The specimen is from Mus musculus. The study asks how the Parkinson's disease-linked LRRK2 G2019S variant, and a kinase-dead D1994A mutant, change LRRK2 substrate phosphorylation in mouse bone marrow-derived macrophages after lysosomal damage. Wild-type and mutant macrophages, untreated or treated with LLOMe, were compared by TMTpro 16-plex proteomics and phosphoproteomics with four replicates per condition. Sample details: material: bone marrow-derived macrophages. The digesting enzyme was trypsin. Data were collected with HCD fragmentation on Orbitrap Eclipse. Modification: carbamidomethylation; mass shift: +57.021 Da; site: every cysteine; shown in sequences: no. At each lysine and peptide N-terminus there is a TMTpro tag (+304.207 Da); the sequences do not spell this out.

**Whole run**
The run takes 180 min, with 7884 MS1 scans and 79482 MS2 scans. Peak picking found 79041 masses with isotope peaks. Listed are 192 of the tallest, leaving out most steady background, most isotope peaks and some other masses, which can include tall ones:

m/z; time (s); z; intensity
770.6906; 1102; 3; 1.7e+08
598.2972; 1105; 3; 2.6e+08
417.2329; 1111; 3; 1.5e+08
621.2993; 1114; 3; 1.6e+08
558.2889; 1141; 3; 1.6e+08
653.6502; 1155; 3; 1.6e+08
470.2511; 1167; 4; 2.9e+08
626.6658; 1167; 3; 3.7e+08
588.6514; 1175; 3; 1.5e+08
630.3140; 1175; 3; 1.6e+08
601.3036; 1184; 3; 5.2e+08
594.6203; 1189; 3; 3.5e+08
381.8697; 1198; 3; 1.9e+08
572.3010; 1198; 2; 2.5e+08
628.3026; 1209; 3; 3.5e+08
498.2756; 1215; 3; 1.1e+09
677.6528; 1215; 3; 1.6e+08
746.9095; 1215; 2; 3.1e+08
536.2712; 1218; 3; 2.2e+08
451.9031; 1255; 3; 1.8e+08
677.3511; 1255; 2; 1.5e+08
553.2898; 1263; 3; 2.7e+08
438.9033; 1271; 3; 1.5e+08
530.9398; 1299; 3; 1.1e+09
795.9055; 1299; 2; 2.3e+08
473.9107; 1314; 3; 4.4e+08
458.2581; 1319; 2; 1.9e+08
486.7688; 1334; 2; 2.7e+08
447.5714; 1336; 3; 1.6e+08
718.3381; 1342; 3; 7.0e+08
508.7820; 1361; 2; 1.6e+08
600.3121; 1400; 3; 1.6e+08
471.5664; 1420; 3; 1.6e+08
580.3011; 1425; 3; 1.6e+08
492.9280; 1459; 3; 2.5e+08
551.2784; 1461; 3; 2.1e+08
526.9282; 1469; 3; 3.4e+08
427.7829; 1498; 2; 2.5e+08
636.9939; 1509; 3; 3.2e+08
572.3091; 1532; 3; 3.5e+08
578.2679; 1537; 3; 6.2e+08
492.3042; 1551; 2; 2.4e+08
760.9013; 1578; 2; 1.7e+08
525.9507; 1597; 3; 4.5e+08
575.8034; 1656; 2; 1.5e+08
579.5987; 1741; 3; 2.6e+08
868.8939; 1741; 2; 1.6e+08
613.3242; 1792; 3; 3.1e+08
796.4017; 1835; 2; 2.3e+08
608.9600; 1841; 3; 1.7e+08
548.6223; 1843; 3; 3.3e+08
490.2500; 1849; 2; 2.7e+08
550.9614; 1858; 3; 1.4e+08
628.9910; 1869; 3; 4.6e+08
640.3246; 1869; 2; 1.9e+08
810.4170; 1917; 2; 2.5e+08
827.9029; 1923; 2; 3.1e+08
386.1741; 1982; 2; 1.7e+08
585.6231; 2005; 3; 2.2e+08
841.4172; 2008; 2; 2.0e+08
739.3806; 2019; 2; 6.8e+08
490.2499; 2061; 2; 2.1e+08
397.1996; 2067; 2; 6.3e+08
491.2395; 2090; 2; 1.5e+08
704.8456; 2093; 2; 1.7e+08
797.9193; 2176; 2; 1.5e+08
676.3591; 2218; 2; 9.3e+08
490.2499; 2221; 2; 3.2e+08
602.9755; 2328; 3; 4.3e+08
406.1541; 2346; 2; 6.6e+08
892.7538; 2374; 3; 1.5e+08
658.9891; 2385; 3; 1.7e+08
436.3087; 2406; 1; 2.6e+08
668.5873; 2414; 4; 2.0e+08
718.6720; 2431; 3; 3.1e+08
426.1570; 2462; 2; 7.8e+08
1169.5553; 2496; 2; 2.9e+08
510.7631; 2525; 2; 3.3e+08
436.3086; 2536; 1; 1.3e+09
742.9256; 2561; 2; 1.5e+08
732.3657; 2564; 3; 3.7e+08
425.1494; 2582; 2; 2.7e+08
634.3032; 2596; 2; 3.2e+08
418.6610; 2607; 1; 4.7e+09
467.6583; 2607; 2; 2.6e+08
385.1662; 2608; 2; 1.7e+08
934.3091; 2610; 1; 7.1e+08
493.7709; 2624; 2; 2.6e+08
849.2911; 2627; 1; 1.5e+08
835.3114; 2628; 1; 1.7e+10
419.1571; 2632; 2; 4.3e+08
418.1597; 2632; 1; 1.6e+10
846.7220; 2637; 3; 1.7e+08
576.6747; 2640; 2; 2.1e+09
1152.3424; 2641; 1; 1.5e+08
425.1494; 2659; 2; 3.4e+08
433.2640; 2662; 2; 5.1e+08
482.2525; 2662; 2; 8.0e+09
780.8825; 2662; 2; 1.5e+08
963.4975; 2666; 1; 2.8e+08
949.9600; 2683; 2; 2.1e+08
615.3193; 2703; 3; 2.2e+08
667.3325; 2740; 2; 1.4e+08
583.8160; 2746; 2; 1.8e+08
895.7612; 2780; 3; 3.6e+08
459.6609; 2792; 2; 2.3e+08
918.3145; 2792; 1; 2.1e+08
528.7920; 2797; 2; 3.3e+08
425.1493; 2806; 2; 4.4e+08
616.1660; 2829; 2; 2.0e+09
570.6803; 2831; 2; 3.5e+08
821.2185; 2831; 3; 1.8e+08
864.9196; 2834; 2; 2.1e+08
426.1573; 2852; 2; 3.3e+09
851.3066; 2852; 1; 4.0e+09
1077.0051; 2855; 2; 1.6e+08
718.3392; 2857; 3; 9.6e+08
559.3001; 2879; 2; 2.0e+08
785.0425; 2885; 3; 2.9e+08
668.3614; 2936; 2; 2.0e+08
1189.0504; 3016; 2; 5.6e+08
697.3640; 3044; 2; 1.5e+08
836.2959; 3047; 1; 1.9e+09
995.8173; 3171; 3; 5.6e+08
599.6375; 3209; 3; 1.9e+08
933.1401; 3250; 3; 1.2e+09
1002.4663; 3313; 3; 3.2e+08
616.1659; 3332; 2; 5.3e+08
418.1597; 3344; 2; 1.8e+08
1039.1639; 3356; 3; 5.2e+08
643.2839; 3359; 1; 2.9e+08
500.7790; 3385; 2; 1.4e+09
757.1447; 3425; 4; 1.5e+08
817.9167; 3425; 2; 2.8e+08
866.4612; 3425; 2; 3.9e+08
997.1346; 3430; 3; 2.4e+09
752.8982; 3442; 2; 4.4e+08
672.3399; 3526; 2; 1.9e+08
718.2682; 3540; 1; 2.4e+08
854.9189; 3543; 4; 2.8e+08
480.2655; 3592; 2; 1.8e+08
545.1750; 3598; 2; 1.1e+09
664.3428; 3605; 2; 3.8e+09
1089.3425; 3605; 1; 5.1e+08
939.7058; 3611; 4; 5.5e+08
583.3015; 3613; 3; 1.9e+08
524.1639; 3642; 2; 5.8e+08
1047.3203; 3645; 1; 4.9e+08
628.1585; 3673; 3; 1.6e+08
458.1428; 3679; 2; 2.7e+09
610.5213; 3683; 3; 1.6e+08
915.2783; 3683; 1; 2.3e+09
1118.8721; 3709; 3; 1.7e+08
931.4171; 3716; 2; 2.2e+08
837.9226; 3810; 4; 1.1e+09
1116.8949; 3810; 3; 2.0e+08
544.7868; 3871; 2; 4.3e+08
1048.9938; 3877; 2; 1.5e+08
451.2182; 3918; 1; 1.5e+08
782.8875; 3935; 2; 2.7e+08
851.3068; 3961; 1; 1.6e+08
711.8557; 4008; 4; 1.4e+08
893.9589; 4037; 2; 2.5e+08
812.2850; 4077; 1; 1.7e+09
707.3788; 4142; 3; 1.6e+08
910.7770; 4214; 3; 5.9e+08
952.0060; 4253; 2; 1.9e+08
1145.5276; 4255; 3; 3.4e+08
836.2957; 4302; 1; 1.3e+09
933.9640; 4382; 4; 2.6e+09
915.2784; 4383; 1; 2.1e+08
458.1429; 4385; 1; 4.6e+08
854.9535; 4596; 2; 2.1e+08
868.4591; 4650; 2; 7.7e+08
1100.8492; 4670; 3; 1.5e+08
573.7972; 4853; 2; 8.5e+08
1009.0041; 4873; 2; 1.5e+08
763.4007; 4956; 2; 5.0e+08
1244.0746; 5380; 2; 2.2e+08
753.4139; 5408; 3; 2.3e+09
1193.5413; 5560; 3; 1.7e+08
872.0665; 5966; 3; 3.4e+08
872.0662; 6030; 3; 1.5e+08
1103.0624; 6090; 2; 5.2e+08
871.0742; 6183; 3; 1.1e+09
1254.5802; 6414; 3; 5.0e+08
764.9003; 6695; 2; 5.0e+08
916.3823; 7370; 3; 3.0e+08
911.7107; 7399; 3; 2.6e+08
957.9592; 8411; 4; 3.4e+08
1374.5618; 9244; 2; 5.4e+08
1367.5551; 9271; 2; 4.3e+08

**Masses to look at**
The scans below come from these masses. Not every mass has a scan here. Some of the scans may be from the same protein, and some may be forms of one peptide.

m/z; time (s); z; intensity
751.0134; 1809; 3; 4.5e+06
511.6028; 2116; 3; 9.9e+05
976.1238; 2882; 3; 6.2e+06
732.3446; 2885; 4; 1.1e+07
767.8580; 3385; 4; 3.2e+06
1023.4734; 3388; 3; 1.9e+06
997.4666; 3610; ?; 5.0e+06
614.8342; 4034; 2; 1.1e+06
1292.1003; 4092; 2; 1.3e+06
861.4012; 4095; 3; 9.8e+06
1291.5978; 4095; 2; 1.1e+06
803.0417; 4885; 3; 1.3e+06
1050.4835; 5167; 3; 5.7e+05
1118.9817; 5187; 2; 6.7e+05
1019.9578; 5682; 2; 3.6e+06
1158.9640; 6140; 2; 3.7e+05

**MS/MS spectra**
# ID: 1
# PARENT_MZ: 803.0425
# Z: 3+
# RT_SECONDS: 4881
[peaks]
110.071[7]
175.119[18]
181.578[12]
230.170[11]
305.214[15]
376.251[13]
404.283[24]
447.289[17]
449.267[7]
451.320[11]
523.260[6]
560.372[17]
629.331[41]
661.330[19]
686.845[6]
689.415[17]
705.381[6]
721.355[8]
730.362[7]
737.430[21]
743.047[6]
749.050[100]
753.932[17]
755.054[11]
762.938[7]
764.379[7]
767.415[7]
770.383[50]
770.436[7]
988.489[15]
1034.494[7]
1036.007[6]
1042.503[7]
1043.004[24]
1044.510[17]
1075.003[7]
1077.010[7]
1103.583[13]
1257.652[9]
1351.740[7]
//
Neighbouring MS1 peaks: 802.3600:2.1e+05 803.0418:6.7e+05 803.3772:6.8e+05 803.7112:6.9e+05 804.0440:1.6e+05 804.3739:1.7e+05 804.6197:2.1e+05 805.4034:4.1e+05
Matches:
* AALEDS[Phospho]N[Deamidated]GSSELQEIM[Oxidation]RR - moderate, 70%
* none of these - very weak, 30%
Protein: Epidermal growth factor receptor kinase substrate 8 (Eps8, Q08509), if the peptide is right
Peak annotations:
770.383 parent-H3PO4+++
629.331 y11-CH4SO++
661.330 y11++
175.119 y1
689.415 b4
560.372 b3
447.289 b2
305.214 intact tag
988.489 b7-H3PO4
376.251 b1
1257.652 y11-CH4SO

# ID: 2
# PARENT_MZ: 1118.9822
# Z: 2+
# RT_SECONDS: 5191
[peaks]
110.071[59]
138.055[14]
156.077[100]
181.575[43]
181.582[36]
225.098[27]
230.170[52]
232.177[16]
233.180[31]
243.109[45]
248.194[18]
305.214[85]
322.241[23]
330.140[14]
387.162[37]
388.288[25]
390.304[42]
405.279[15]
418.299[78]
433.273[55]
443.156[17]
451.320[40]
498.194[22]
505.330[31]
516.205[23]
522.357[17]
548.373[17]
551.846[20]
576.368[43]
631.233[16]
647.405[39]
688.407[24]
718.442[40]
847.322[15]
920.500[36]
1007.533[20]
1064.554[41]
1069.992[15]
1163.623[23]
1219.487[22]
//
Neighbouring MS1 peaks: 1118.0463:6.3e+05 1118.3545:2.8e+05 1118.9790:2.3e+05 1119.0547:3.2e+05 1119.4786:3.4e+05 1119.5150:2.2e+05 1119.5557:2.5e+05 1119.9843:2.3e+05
Matches:
* ISAAASDSGVES[Phospho]FDEGSSH - very strong, 99%
Protein: Epidermal growth factor receptor kinase substrate 8 (Eps8, Q08509)
Peak annotations:
156.077 y1
305.214 intact tag
418.299 b1
110.071 Imm-H
243.109 y2
576.368 b3
390.304 a1
1064.554 b9
718.442 b5
647.405 b4
387.162 y4
920.500 b7
505.330 b2
225.098 y2-H2O
516.205 y5
1163.623 b10
498.194 y5-H2O
1219.487 y12-H3PO4
1007.533 b8
548.373 a3
631.233 y6
847.322 y8-H3PO4
1069.992 parent-H3PO4++
330.140 y3

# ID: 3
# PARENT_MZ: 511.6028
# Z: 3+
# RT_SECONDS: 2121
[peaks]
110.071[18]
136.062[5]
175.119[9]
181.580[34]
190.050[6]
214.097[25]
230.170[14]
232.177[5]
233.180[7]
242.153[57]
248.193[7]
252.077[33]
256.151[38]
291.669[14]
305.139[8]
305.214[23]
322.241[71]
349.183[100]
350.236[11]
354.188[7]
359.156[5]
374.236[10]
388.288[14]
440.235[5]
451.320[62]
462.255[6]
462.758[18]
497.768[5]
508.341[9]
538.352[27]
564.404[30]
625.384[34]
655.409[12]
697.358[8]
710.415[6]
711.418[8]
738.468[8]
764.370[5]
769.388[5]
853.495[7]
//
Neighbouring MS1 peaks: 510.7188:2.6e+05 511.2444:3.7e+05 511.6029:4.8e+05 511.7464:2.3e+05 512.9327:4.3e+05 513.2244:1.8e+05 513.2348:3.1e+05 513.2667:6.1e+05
Matches:
* S[Phospho]HADLSSK - very strong, 99%
Protein: DNA polymerase lambda (Poll, Q9QXE2)
Peak annotations:
349.183 b4-H3PO4++
451.320 y1
256.151 b2-H3PO4++
625.384 y3
538.352 y2
305.214 intact tag
110.071 Imm-H
291.669 b3-H3PO4++
697.358 b4-H3PO4
305.139 b2++
738.468 y4
853.495 y5

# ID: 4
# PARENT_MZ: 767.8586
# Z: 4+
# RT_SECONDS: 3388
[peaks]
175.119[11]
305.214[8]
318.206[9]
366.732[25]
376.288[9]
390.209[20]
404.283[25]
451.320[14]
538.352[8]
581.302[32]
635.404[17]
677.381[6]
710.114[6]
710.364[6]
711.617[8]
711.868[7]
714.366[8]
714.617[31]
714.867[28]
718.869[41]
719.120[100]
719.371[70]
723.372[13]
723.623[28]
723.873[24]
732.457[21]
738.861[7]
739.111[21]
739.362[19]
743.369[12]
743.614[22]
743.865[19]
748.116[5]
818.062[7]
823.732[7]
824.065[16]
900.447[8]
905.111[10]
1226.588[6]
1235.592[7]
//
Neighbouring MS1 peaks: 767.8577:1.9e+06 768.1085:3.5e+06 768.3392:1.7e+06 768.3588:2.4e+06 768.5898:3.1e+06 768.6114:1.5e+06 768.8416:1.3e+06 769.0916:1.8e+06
Matches:
* VPANVTRQNS[Phospho]SSS[Phospho]DSGGSIVRDSQR - very weak, 10%
* VPANVTRQNS[Phospho]S[Phospho]SSDSGGSIVRDSQR - very weak, 10%
* VPANVTRQNS[Phospho]SS[Phospho]SDSGGSIVRDSQR - very weak, 10%
* VPANVT[Phospho]RQNSSSS[Phospho]DSGGSIVRDSQR - very weak, 5%
* none of these - moderate, 65%
These differ only in where the modification sits.
Protein: Epidermal growth factor receptor kinase substrate 8 (Eps8, Q08509), if the peptide is right
Peak annotations, assuming the first:
581.302 y11++
404.283 b1
743.614 parent-H3PO4++++ isotope
390.209 y3
743.865 parent-H3PO4++++ 2nd isotope
743.369 parent-H3PO4++++
175.119 y1
376.288 a1
305.214 intact tag
677.381 b10-H3PO4++

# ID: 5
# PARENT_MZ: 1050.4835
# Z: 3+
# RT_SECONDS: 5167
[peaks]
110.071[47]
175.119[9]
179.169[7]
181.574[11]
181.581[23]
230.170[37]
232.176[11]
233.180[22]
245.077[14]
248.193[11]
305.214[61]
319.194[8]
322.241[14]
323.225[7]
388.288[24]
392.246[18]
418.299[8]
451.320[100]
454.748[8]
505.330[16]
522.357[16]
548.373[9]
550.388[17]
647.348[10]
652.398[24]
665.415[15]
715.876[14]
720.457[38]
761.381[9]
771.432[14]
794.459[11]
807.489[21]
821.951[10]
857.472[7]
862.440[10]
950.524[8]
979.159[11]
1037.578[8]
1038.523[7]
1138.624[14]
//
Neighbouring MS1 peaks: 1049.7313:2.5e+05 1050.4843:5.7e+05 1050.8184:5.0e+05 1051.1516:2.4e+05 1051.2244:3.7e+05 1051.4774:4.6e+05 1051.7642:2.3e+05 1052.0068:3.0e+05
Matches:
* SLFTS[Phospho]QSS[Phospho]GEGEAHQTTESPTAK isolated at M+1 - very weak, 25%
* SLFT[Phospho]SQSS[Phospho]GEGEAHQTTESPTAK isolated at M+1 - very weak, 20%
* SLFTS[Phospho]QS[Phospho]SGEGEAHQTTESPTAK isolated at M+1 - very weak, 20%
* SLFT[Phospho]SQS[Phospho]SGEGEAHQTTESPTAK isolated at M+1 - very weak, 15%
* none of these - very weak, 20%
These differ only in where the modification sits.
Protein: Inactive tyrosine-protein kinase PEAK1 (Peak1, Q69Z38), if the peptide is right
Peak annotations, assuming the first:
451.320 y1
305.214 intact tag
110.071 Imm-H
720.457 y4
652.398 b3
807.489 y5
392.246 b1
522.357 y2
505.330 b2
1138.624 y8
950.524 b6-H3PO4
1037.578 y7

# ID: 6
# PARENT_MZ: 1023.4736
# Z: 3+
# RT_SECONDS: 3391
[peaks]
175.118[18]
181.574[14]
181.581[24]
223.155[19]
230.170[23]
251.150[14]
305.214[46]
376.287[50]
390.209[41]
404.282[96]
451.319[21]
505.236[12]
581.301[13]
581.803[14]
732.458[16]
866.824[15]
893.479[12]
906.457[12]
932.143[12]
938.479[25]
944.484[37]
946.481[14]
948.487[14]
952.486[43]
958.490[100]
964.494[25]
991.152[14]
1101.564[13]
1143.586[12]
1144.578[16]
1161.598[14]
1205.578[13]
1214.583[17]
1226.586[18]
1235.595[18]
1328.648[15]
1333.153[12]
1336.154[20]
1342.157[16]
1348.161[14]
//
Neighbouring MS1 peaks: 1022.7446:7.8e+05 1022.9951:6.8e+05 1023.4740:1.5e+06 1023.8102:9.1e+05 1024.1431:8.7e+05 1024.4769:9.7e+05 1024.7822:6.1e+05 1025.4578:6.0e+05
Matches:
* VPANVTRQNS[Phospho]SS[Phospho]SDSGGSIVRDSQR - very weak, 10%
* VPANVTRQNS[Phospho]S[Phospho]SSDSGGSIVRDSQR - very weak, 10%
* VPANVTRQNSS[Phospho]S[Phospho]SDSGGSIVRDSQR - very weak, 10%
* VPANVT[Phospho]RQNSSS[Phospho]SDSGGSIVRDSQR - very weak, 5%
* none of these - moderate, 65%
These differ only in where the modification sits.
Protein: Epidermal growth factor receptor kinase substrate 8 (Eps8, Q08509), if the peptide is right
Peak annotations, assuming the first:
404.282 b1
376.287 a1
305.214 intact tag
390.209 y3
175.118 y1
1144.578 y11-NH3
581.803 y11++ isotope
1161.598 y11
581.301 y11++
505.236 y4
1143.586 y11-H2O

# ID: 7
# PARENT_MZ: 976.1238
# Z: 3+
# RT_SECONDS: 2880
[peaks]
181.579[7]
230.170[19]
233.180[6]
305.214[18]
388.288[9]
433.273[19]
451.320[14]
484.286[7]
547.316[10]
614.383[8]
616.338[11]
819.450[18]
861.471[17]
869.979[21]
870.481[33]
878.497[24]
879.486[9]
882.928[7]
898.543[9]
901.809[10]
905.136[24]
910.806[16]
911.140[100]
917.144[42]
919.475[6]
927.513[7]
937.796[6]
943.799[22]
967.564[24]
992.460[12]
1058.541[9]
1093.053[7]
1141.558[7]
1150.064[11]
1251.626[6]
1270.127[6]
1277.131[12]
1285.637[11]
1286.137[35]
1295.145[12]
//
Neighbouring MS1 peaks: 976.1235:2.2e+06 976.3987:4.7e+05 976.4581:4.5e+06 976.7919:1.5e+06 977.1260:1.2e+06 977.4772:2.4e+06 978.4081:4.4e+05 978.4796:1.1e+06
Matches:
* QNS[Phospho]SSSDSGGSIVRDS[Phospho]QRYK - weak, 50%
* QNSS[Phospho]SSDSGGSIVRDS[Phospho]QRYK - very weak, 15%
* QNSSS[Phospho]SDSGGSIVRDS[Phospho]QRYK - very weak, 10%
* QNSSSS[Phospho]DSGGSIVRDS[Phospho]QRYK - very weak, 10%
* none of these - very weak, 15%
These differ only in where the modification sits.
Protein: Epidermal growth factor receptor kinase substrate 8 (Eps8, Q08509)
Peak annotations, assuming the first:
870.481 y13-H3PO4++ isotope
967.564 y5-H3PO4
869.979 y13-H3PO4++
433.273 b1
305.214 intact tag
451.320 y1
992.460 b7-H3PO4
616.338 b3-H3PO4
547.316 b2
898.543 y4
614.383 y2
484.286 y5-H3PO4++

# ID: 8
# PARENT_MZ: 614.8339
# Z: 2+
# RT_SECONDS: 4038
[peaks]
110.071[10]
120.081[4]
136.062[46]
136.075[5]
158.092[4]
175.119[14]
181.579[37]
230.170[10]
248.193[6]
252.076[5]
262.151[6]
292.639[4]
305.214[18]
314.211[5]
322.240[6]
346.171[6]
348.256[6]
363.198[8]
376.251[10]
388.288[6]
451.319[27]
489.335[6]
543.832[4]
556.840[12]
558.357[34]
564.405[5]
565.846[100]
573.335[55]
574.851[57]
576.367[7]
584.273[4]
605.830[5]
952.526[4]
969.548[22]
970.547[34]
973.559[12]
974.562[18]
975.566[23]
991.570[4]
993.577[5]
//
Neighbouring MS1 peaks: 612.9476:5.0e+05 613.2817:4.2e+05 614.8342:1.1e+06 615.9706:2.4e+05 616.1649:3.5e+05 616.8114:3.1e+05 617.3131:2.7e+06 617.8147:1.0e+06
Matches:
* ALS[Phospho]PITSR - very strong, 99%
Protein: E1A-binding protein p400 (Ep400, Q8CHI8)
Peak annotations:
565.846 parent-H3PO4++
573.335 y5
558.357 b3-H3PO4
305.214 intact tag
175.119 y1
376.251 b1
363.198 y3
262.151 y2
346.171 y3-NH3
489.335 b2
348.256 a1
605.830 parent-H2O++
158.092 y1-NH3

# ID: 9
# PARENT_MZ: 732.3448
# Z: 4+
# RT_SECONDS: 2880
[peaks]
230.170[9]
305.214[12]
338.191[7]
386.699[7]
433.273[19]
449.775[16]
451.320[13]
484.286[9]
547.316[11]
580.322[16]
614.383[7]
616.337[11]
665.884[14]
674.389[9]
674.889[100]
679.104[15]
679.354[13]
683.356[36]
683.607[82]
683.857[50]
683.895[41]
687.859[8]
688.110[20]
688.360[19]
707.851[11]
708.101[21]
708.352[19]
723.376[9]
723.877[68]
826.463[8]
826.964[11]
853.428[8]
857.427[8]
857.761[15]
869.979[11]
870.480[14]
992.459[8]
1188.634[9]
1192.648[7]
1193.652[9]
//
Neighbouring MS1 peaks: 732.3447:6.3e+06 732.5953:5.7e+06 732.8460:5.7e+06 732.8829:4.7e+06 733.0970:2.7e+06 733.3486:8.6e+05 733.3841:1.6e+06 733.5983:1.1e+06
Matches:
* QNS[Phospho]SSSDSGGSIVRDS[Phospho]QRYK - weak, 50%
* QNSS[Phospho]SSDSGGSIVRDS[Phospho]QRYK - very weak, 15%
* QNSSS[Phospho]SDSGGSIVRDS[Phospho]QRYK - very weak, 5%
* QNS[Phospho]SSSDSGGS[Phospho]IVRDSQRYK - very weak, 5%
* none of these - very weak, 25%
These differ only in where the modification sits.
Protein: Epidermal growth factor receptor kinase substrate 8 (Eps8, Q08509), if the peptide is right
Peak annotations, assuming the first:
708.101 parent-H3PO4++++ isotope
433.273 b1
708.352 parent-H3PO4++++ 2nd isotope
449.775 y4++
870.480 y13-H3PO4++ isotope
451.320 y1
305.214 intact tag
707.851 parent-H3PO4++++
547.316 b2
616.337 b3-H3PO4
869.979 y13-H3PO4++
826.964 y12-H3PO4++ isotope
484.286 y5-H3PO4++
992.459 b7-H3PO4
826.463 y12-H3PO4++
614.383 y2

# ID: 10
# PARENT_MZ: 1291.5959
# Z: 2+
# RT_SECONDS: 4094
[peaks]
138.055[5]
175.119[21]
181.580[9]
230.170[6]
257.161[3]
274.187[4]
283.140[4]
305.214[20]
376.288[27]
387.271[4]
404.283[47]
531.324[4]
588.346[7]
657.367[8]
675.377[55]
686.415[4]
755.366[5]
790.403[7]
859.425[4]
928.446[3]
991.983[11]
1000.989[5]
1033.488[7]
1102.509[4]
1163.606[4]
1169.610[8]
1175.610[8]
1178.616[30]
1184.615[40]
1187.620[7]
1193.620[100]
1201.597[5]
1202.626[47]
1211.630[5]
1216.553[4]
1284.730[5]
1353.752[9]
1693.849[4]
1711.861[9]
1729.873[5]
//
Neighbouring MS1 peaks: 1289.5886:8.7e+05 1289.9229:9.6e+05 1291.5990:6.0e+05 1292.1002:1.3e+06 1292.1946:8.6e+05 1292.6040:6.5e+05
Matches:
* VPANVTRQNS[Phospho]SSS[Phospho]DSGGSIVR - weak, 55%
* VPANVTRQNS[Phospho]SS[Phospho]SDSGGSIVR - very weak, 15%
* VPANVTRQNS[Phospho]S[Phospho]SSDSGGSIVR - very weak, 10%
* none of these - very weak, 20%
These differ only in where the modification sits.
Protein: Epidermal growth factor receptor kinase substrate 8 (Eps8, Q08509)
Peak annotations, assuming the first:
675.377 y7
404.283 b1
376.288 a1
175.119 y1
305.214 intact tag
1353.752 b10-H3PO4
657.367 y7-H2O
588.346 y6
790.403 y8
1033.488 y11-H3PO4
1284.730 b9
859.425 y9-H3PO4
686.415 b4
283.140 int. PAN
531.324 y5
387.271 y3
274.187 y2
257.161 y2-NH3

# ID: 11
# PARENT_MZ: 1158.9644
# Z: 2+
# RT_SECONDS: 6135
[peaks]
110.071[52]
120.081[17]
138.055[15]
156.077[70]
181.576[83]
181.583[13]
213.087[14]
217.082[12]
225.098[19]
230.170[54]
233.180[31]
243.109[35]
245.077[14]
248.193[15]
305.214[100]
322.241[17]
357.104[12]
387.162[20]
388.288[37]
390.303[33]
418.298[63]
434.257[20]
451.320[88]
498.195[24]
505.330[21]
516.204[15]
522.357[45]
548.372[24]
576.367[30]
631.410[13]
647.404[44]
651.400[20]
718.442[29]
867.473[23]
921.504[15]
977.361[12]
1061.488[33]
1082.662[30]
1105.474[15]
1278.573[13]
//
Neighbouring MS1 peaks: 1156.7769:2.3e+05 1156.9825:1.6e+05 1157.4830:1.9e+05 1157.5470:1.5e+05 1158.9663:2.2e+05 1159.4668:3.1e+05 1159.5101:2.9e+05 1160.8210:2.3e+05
Matches:
* ISAAAS[Phospho]DSGVES[Phospho]FDEGSSH - weak, 45%
* ISAAAS[Phospho]DS[Phospho]GVESFDEGSSH - very weak, 35%
* ISAAASDS[Phospho]GVES[Phospho]FDEGSSH - very weak, 20%
These differ only in where the modification sits.
Protein: Epidermal growth factor receptor kinase substrate 8 (Eps8, Q08509)
Peak annotations, assuming the first:
305.214 intact tag
156.077 y1
418.298 b1
110.071 Imm-H
647.404 b4
243.109 y2
390.303 a1
576.367 b3
718.442 b5
548.372 a3
498.195 y5-H2O
505.330 b2
387.162 y4
225.098 y2-H2O
120.081 Imm-F
516.204 y5
245.077 int. DE
217.082 int. DE-CO

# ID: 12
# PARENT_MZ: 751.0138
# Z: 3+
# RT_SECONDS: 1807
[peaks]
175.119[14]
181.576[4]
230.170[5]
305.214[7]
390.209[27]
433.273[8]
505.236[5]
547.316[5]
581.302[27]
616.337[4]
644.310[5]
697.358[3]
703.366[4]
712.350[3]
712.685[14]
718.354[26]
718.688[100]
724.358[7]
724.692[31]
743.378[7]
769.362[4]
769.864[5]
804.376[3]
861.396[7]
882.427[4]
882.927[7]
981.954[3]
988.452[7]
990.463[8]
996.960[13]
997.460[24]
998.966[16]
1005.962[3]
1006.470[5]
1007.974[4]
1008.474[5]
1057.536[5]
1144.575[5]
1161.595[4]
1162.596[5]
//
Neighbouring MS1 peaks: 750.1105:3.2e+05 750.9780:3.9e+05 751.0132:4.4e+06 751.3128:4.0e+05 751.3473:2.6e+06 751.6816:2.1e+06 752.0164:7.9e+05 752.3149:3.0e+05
Matches:
* QNS[Phospho]SSSDSGGSIVRDSQR - moderate, 80%
* none of these - very weak, 20%
Protein: Epidermal growth factor receptor kinase substrate 8 (Eps8, Q08509), if the peptide is right
Peak annotations:
581.302 y11++
390.209 y3
718.354 parent-H3PO4+++
175.119 y1
433.273 b1
743.378 y6-NH3
882.927 b15-H3PO4++ isotope
305.214 intact tag
505.236 y4
644.310 y5-NH3
547.316 b2
1162.596 y11 isotope
1144.575 y11-NH3
769.864 y15++ isotope
1057.536 y10-NH3
616.337 b3-H3PO4
703.366 b4-H3PO4
882.427 b15-H3PO4++
769.362 y15++
1161.595 y11

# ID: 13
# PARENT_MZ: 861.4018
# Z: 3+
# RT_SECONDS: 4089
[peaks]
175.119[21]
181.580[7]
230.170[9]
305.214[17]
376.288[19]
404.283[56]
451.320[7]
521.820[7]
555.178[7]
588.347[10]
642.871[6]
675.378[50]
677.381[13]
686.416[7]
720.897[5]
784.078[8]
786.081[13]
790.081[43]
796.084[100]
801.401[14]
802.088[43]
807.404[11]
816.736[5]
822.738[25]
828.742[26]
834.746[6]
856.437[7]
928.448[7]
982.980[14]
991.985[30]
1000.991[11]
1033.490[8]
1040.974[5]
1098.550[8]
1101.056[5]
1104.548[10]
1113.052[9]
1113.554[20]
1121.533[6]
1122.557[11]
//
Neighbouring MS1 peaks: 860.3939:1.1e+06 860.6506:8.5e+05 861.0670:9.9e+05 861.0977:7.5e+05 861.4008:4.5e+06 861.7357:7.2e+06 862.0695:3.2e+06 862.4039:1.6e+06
Matches:
* VPANVTRQNS[Phospho]SSS[Phospho]DSGGSIVR - weak, 50%
* VPANVTRQNS[Phospho]SS[Phospho]SDSGGSIVR - very weak, 35%
* none of these - very weak, 15%
These differ only in where the modification sits.
Protein: Epidermal growth factor receptor kinase substrate 8 (Eps8, Q08509)
Peak annotations, assuming the first:
404.283 b1
675.378 y7
828.742 parent-H3PO4+++
175.119 y1
376.288 a1
305.214 intact tag
677.381 b10-H3PO4++
588.347 y6
1033.490 y11-H3PO4
686.416 b4
521.820 b7++
642.871 b9++
720.897 b11-H3PO4++
1040.974 y20-H3PO4++

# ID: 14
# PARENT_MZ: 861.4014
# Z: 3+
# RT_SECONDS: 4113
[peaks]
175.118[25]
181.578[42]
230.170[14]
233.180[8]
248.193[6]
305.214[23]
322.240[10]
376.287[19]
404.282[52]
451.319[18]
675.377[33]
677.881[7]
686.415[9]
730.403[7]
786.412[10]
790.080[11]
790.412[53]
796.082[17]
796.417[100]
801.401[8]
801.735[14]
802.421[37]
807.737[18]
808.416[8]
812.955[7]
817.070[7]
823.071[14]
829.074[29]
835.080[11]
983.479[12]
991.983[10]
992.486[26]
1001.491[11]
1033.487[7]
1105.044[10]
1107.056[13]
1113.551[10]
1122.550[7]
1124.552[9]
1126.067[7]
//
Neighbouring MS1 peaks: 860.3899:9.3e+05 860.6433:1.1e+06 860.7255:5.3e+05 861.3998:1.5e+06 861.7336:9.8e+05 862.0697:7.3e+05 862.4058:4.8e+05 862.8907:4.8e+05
Matches:
* VPANVTRQNS[Phospho]SSS[Phospho]DSGGSIVR - very weak, 30%
* VPANVT[Phospho]RQNSSSS[Phospho]DSGGSIVR - very weak, 20%
* VPANVTRQNS[Phospho]SS[Phospho]SDSGGSIVR - very weak, 10%
* VPANVTRQNS[Phospho]S[Phospho]SSDSGGSIVR - very weak, 10%
* none of these - very weak, 30%
These differ only in where the modification sits.
Protein: Epidermal growth factor receptor kinase substrate 8 (Eps8, Q08509), if the peptide is right
Peak annotations, assuming the first:
404.282 b1
675.377 y7
175.118 y1
305.214 intact tag
376.287 a1
686.415 b4
1033.487 y11-H3PO4

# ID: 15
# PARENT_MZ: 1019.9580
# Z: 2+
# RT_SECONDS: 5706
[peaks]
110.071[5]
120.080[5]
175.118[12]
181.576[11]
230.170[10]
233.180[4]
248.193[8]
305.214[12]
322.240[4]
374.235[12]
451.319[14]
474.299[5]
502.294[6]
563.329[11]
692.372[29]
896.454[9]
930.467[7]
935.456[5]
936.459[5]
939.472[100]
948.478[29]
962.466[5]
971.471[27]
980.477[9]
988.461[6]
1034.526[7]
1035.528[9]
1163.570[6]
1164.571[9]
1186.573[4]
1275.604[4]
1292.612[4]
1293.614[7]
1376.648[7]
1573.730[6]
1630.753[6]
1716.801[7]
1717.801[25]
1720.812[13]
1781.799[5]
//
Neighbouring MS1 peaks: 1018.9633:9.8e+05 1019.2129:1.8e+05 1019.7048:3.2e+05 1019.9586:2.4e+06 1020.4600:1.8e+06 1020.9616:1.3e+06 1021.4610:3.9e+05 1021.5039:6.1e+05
Matches:
* S[Phospho]QM[Oxidation]EEVQDELFQR - very strong, 99%
Protein: Epidermal growth factor receptor kinase substrate 8 (Eps8, Q08509)
Peak annotations:
692.372 y5
175.118 y1
305.214 intact tag
563.329 y4
1034.526 y8
502.294 b2-H3PO4
1163.570 y9
936.459 y7 isotope
935.456 y7
120.080 Imm-F
1292.612 y10

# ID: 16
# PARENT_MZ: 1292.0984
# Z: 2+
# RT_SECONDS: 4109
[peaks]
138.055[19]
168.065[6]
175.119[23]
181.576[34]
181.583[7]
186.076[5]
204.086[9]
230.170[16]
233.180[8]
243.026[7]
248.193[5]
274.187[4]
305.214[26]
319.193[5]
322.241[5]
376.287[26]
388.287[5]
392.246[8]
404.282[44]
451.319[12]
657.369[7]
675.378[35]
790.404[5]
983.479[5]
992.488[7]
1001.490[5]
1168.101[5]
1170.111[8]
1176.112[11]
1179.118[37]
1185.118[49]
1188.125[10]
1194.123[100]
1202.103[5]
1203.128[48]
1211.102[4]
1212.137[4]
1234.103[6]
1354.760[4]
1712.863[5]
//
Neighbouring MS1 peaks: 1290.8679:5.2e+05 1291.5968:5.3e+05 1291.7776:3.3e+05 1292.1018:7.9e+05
Matches:
* VPANVTRQNSS[Phospho]SS[Phospho]DSGGSIVR isolated at M+1 - very weak, 15%
* VPANVTRQNSSS[Phospho]S[Phospho]DSGGSIVR isolated at M+1 - very weak, 10%
* VPANVTRQNS[Phospho]SSS[Phospho]DSGGSIVR isolated at M+1 - very weak, 10%
* VPANVT[Phospho]RQNSSSS[Phospho]DSGGSIVR isolated at M+1 - very weak, 10%
* none of these - weak, 55%
These differ only in where the modification sits.
Protein: Epidermal growth factor receptor kinase substrate 8 (Eps8, Q08509), if the peptide is right
Peak annotations, assuming the first:
404.282 b1
675.378 y7
305.214 intact tag
376.287 a1
175.119 y1
657.369 y7-H2O
790.404 y8
274.187 y2

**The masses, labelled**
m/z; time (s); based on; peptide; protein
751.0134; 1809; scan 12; QNS[Phospho]SSSDSGGSIVRDSQR (uncertain); Eps8, if the peptide is right
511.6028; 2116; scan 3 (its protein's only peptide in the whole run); S[Phospho]HADLSSK; Poll (rests on one peptide)
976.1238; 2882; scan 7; QNS[Phospho]SSSDSGGSIVRDS[Phospho]QRYK (site uncertain); Eps8
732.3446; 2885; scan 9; QNS[Phospho]SSSDSGGSIVRDS[Phospho]QRYK (uncertain); Eps8, if the peptide is right
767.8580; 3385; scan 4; VPANVTRQNS[Phospho]SSS[Phospho]DSGGSIVRDSQR (only a guess); Eps8, if the peptide is right
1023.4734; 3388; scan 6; VPANVTRQNS[Phospho]SS[Phospho]SDSGGSIVRDSQR (only a guess); Eps8, if the peptide is right
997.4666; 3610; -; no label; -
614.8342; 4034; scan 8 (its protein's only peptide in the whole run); ALS[Phospho]PITSR; Ep400 (rests on one peptide)
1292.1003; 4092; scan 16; VPANVTRQNSS[Phospho]SS[Phospho]DSGGSIVR isolated at M+1 (only a guess); Eps8, if the peptide is right
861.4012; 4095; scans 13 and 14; VPANVTRQNS[Phospho]SSS[Phospho]DSGGSIVR (site uncertain); Eps8
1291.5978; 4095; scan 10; VPANVTRQNS[Phospho]SSS[Phospho]DSGGSIVR (site uncertain); Eps8
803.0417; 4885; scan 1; AALEDS[Phospho]N[Deamidated]GSSELQEIM[Oxidation]RR (uncertain); Eps8, if the peptide is right
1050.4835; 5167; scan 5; SLFTS[Phospho]QSS[Phospho]GEGEAHQTTESPTAK isolated at M+1 (only a guess); Peak1, if the peptide is right
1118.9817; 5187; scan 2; ISAAASDSGVES[Phospho]FDEGSSH; Eps8
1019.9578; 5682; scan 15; S[Phospho]QM[Oxidation]EEVQDELFQR; Eps8
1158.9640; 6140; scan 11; ISAAAS[Phospho]DSGVES[Phospho]FDEGSSH (site uncertain); Eps8

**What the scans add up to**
- Scans 2, 7, 10, 11, 13 and 15: 4 peptides of Epidermal growth factor receptor kinase substrate 8 (Eps8, Q08509). These scans cover residues 649-675, 684-696 and 803-821 of its 821 residues. Scans 1, 4, 6, 9, 12, 14 and 16 may belong here too.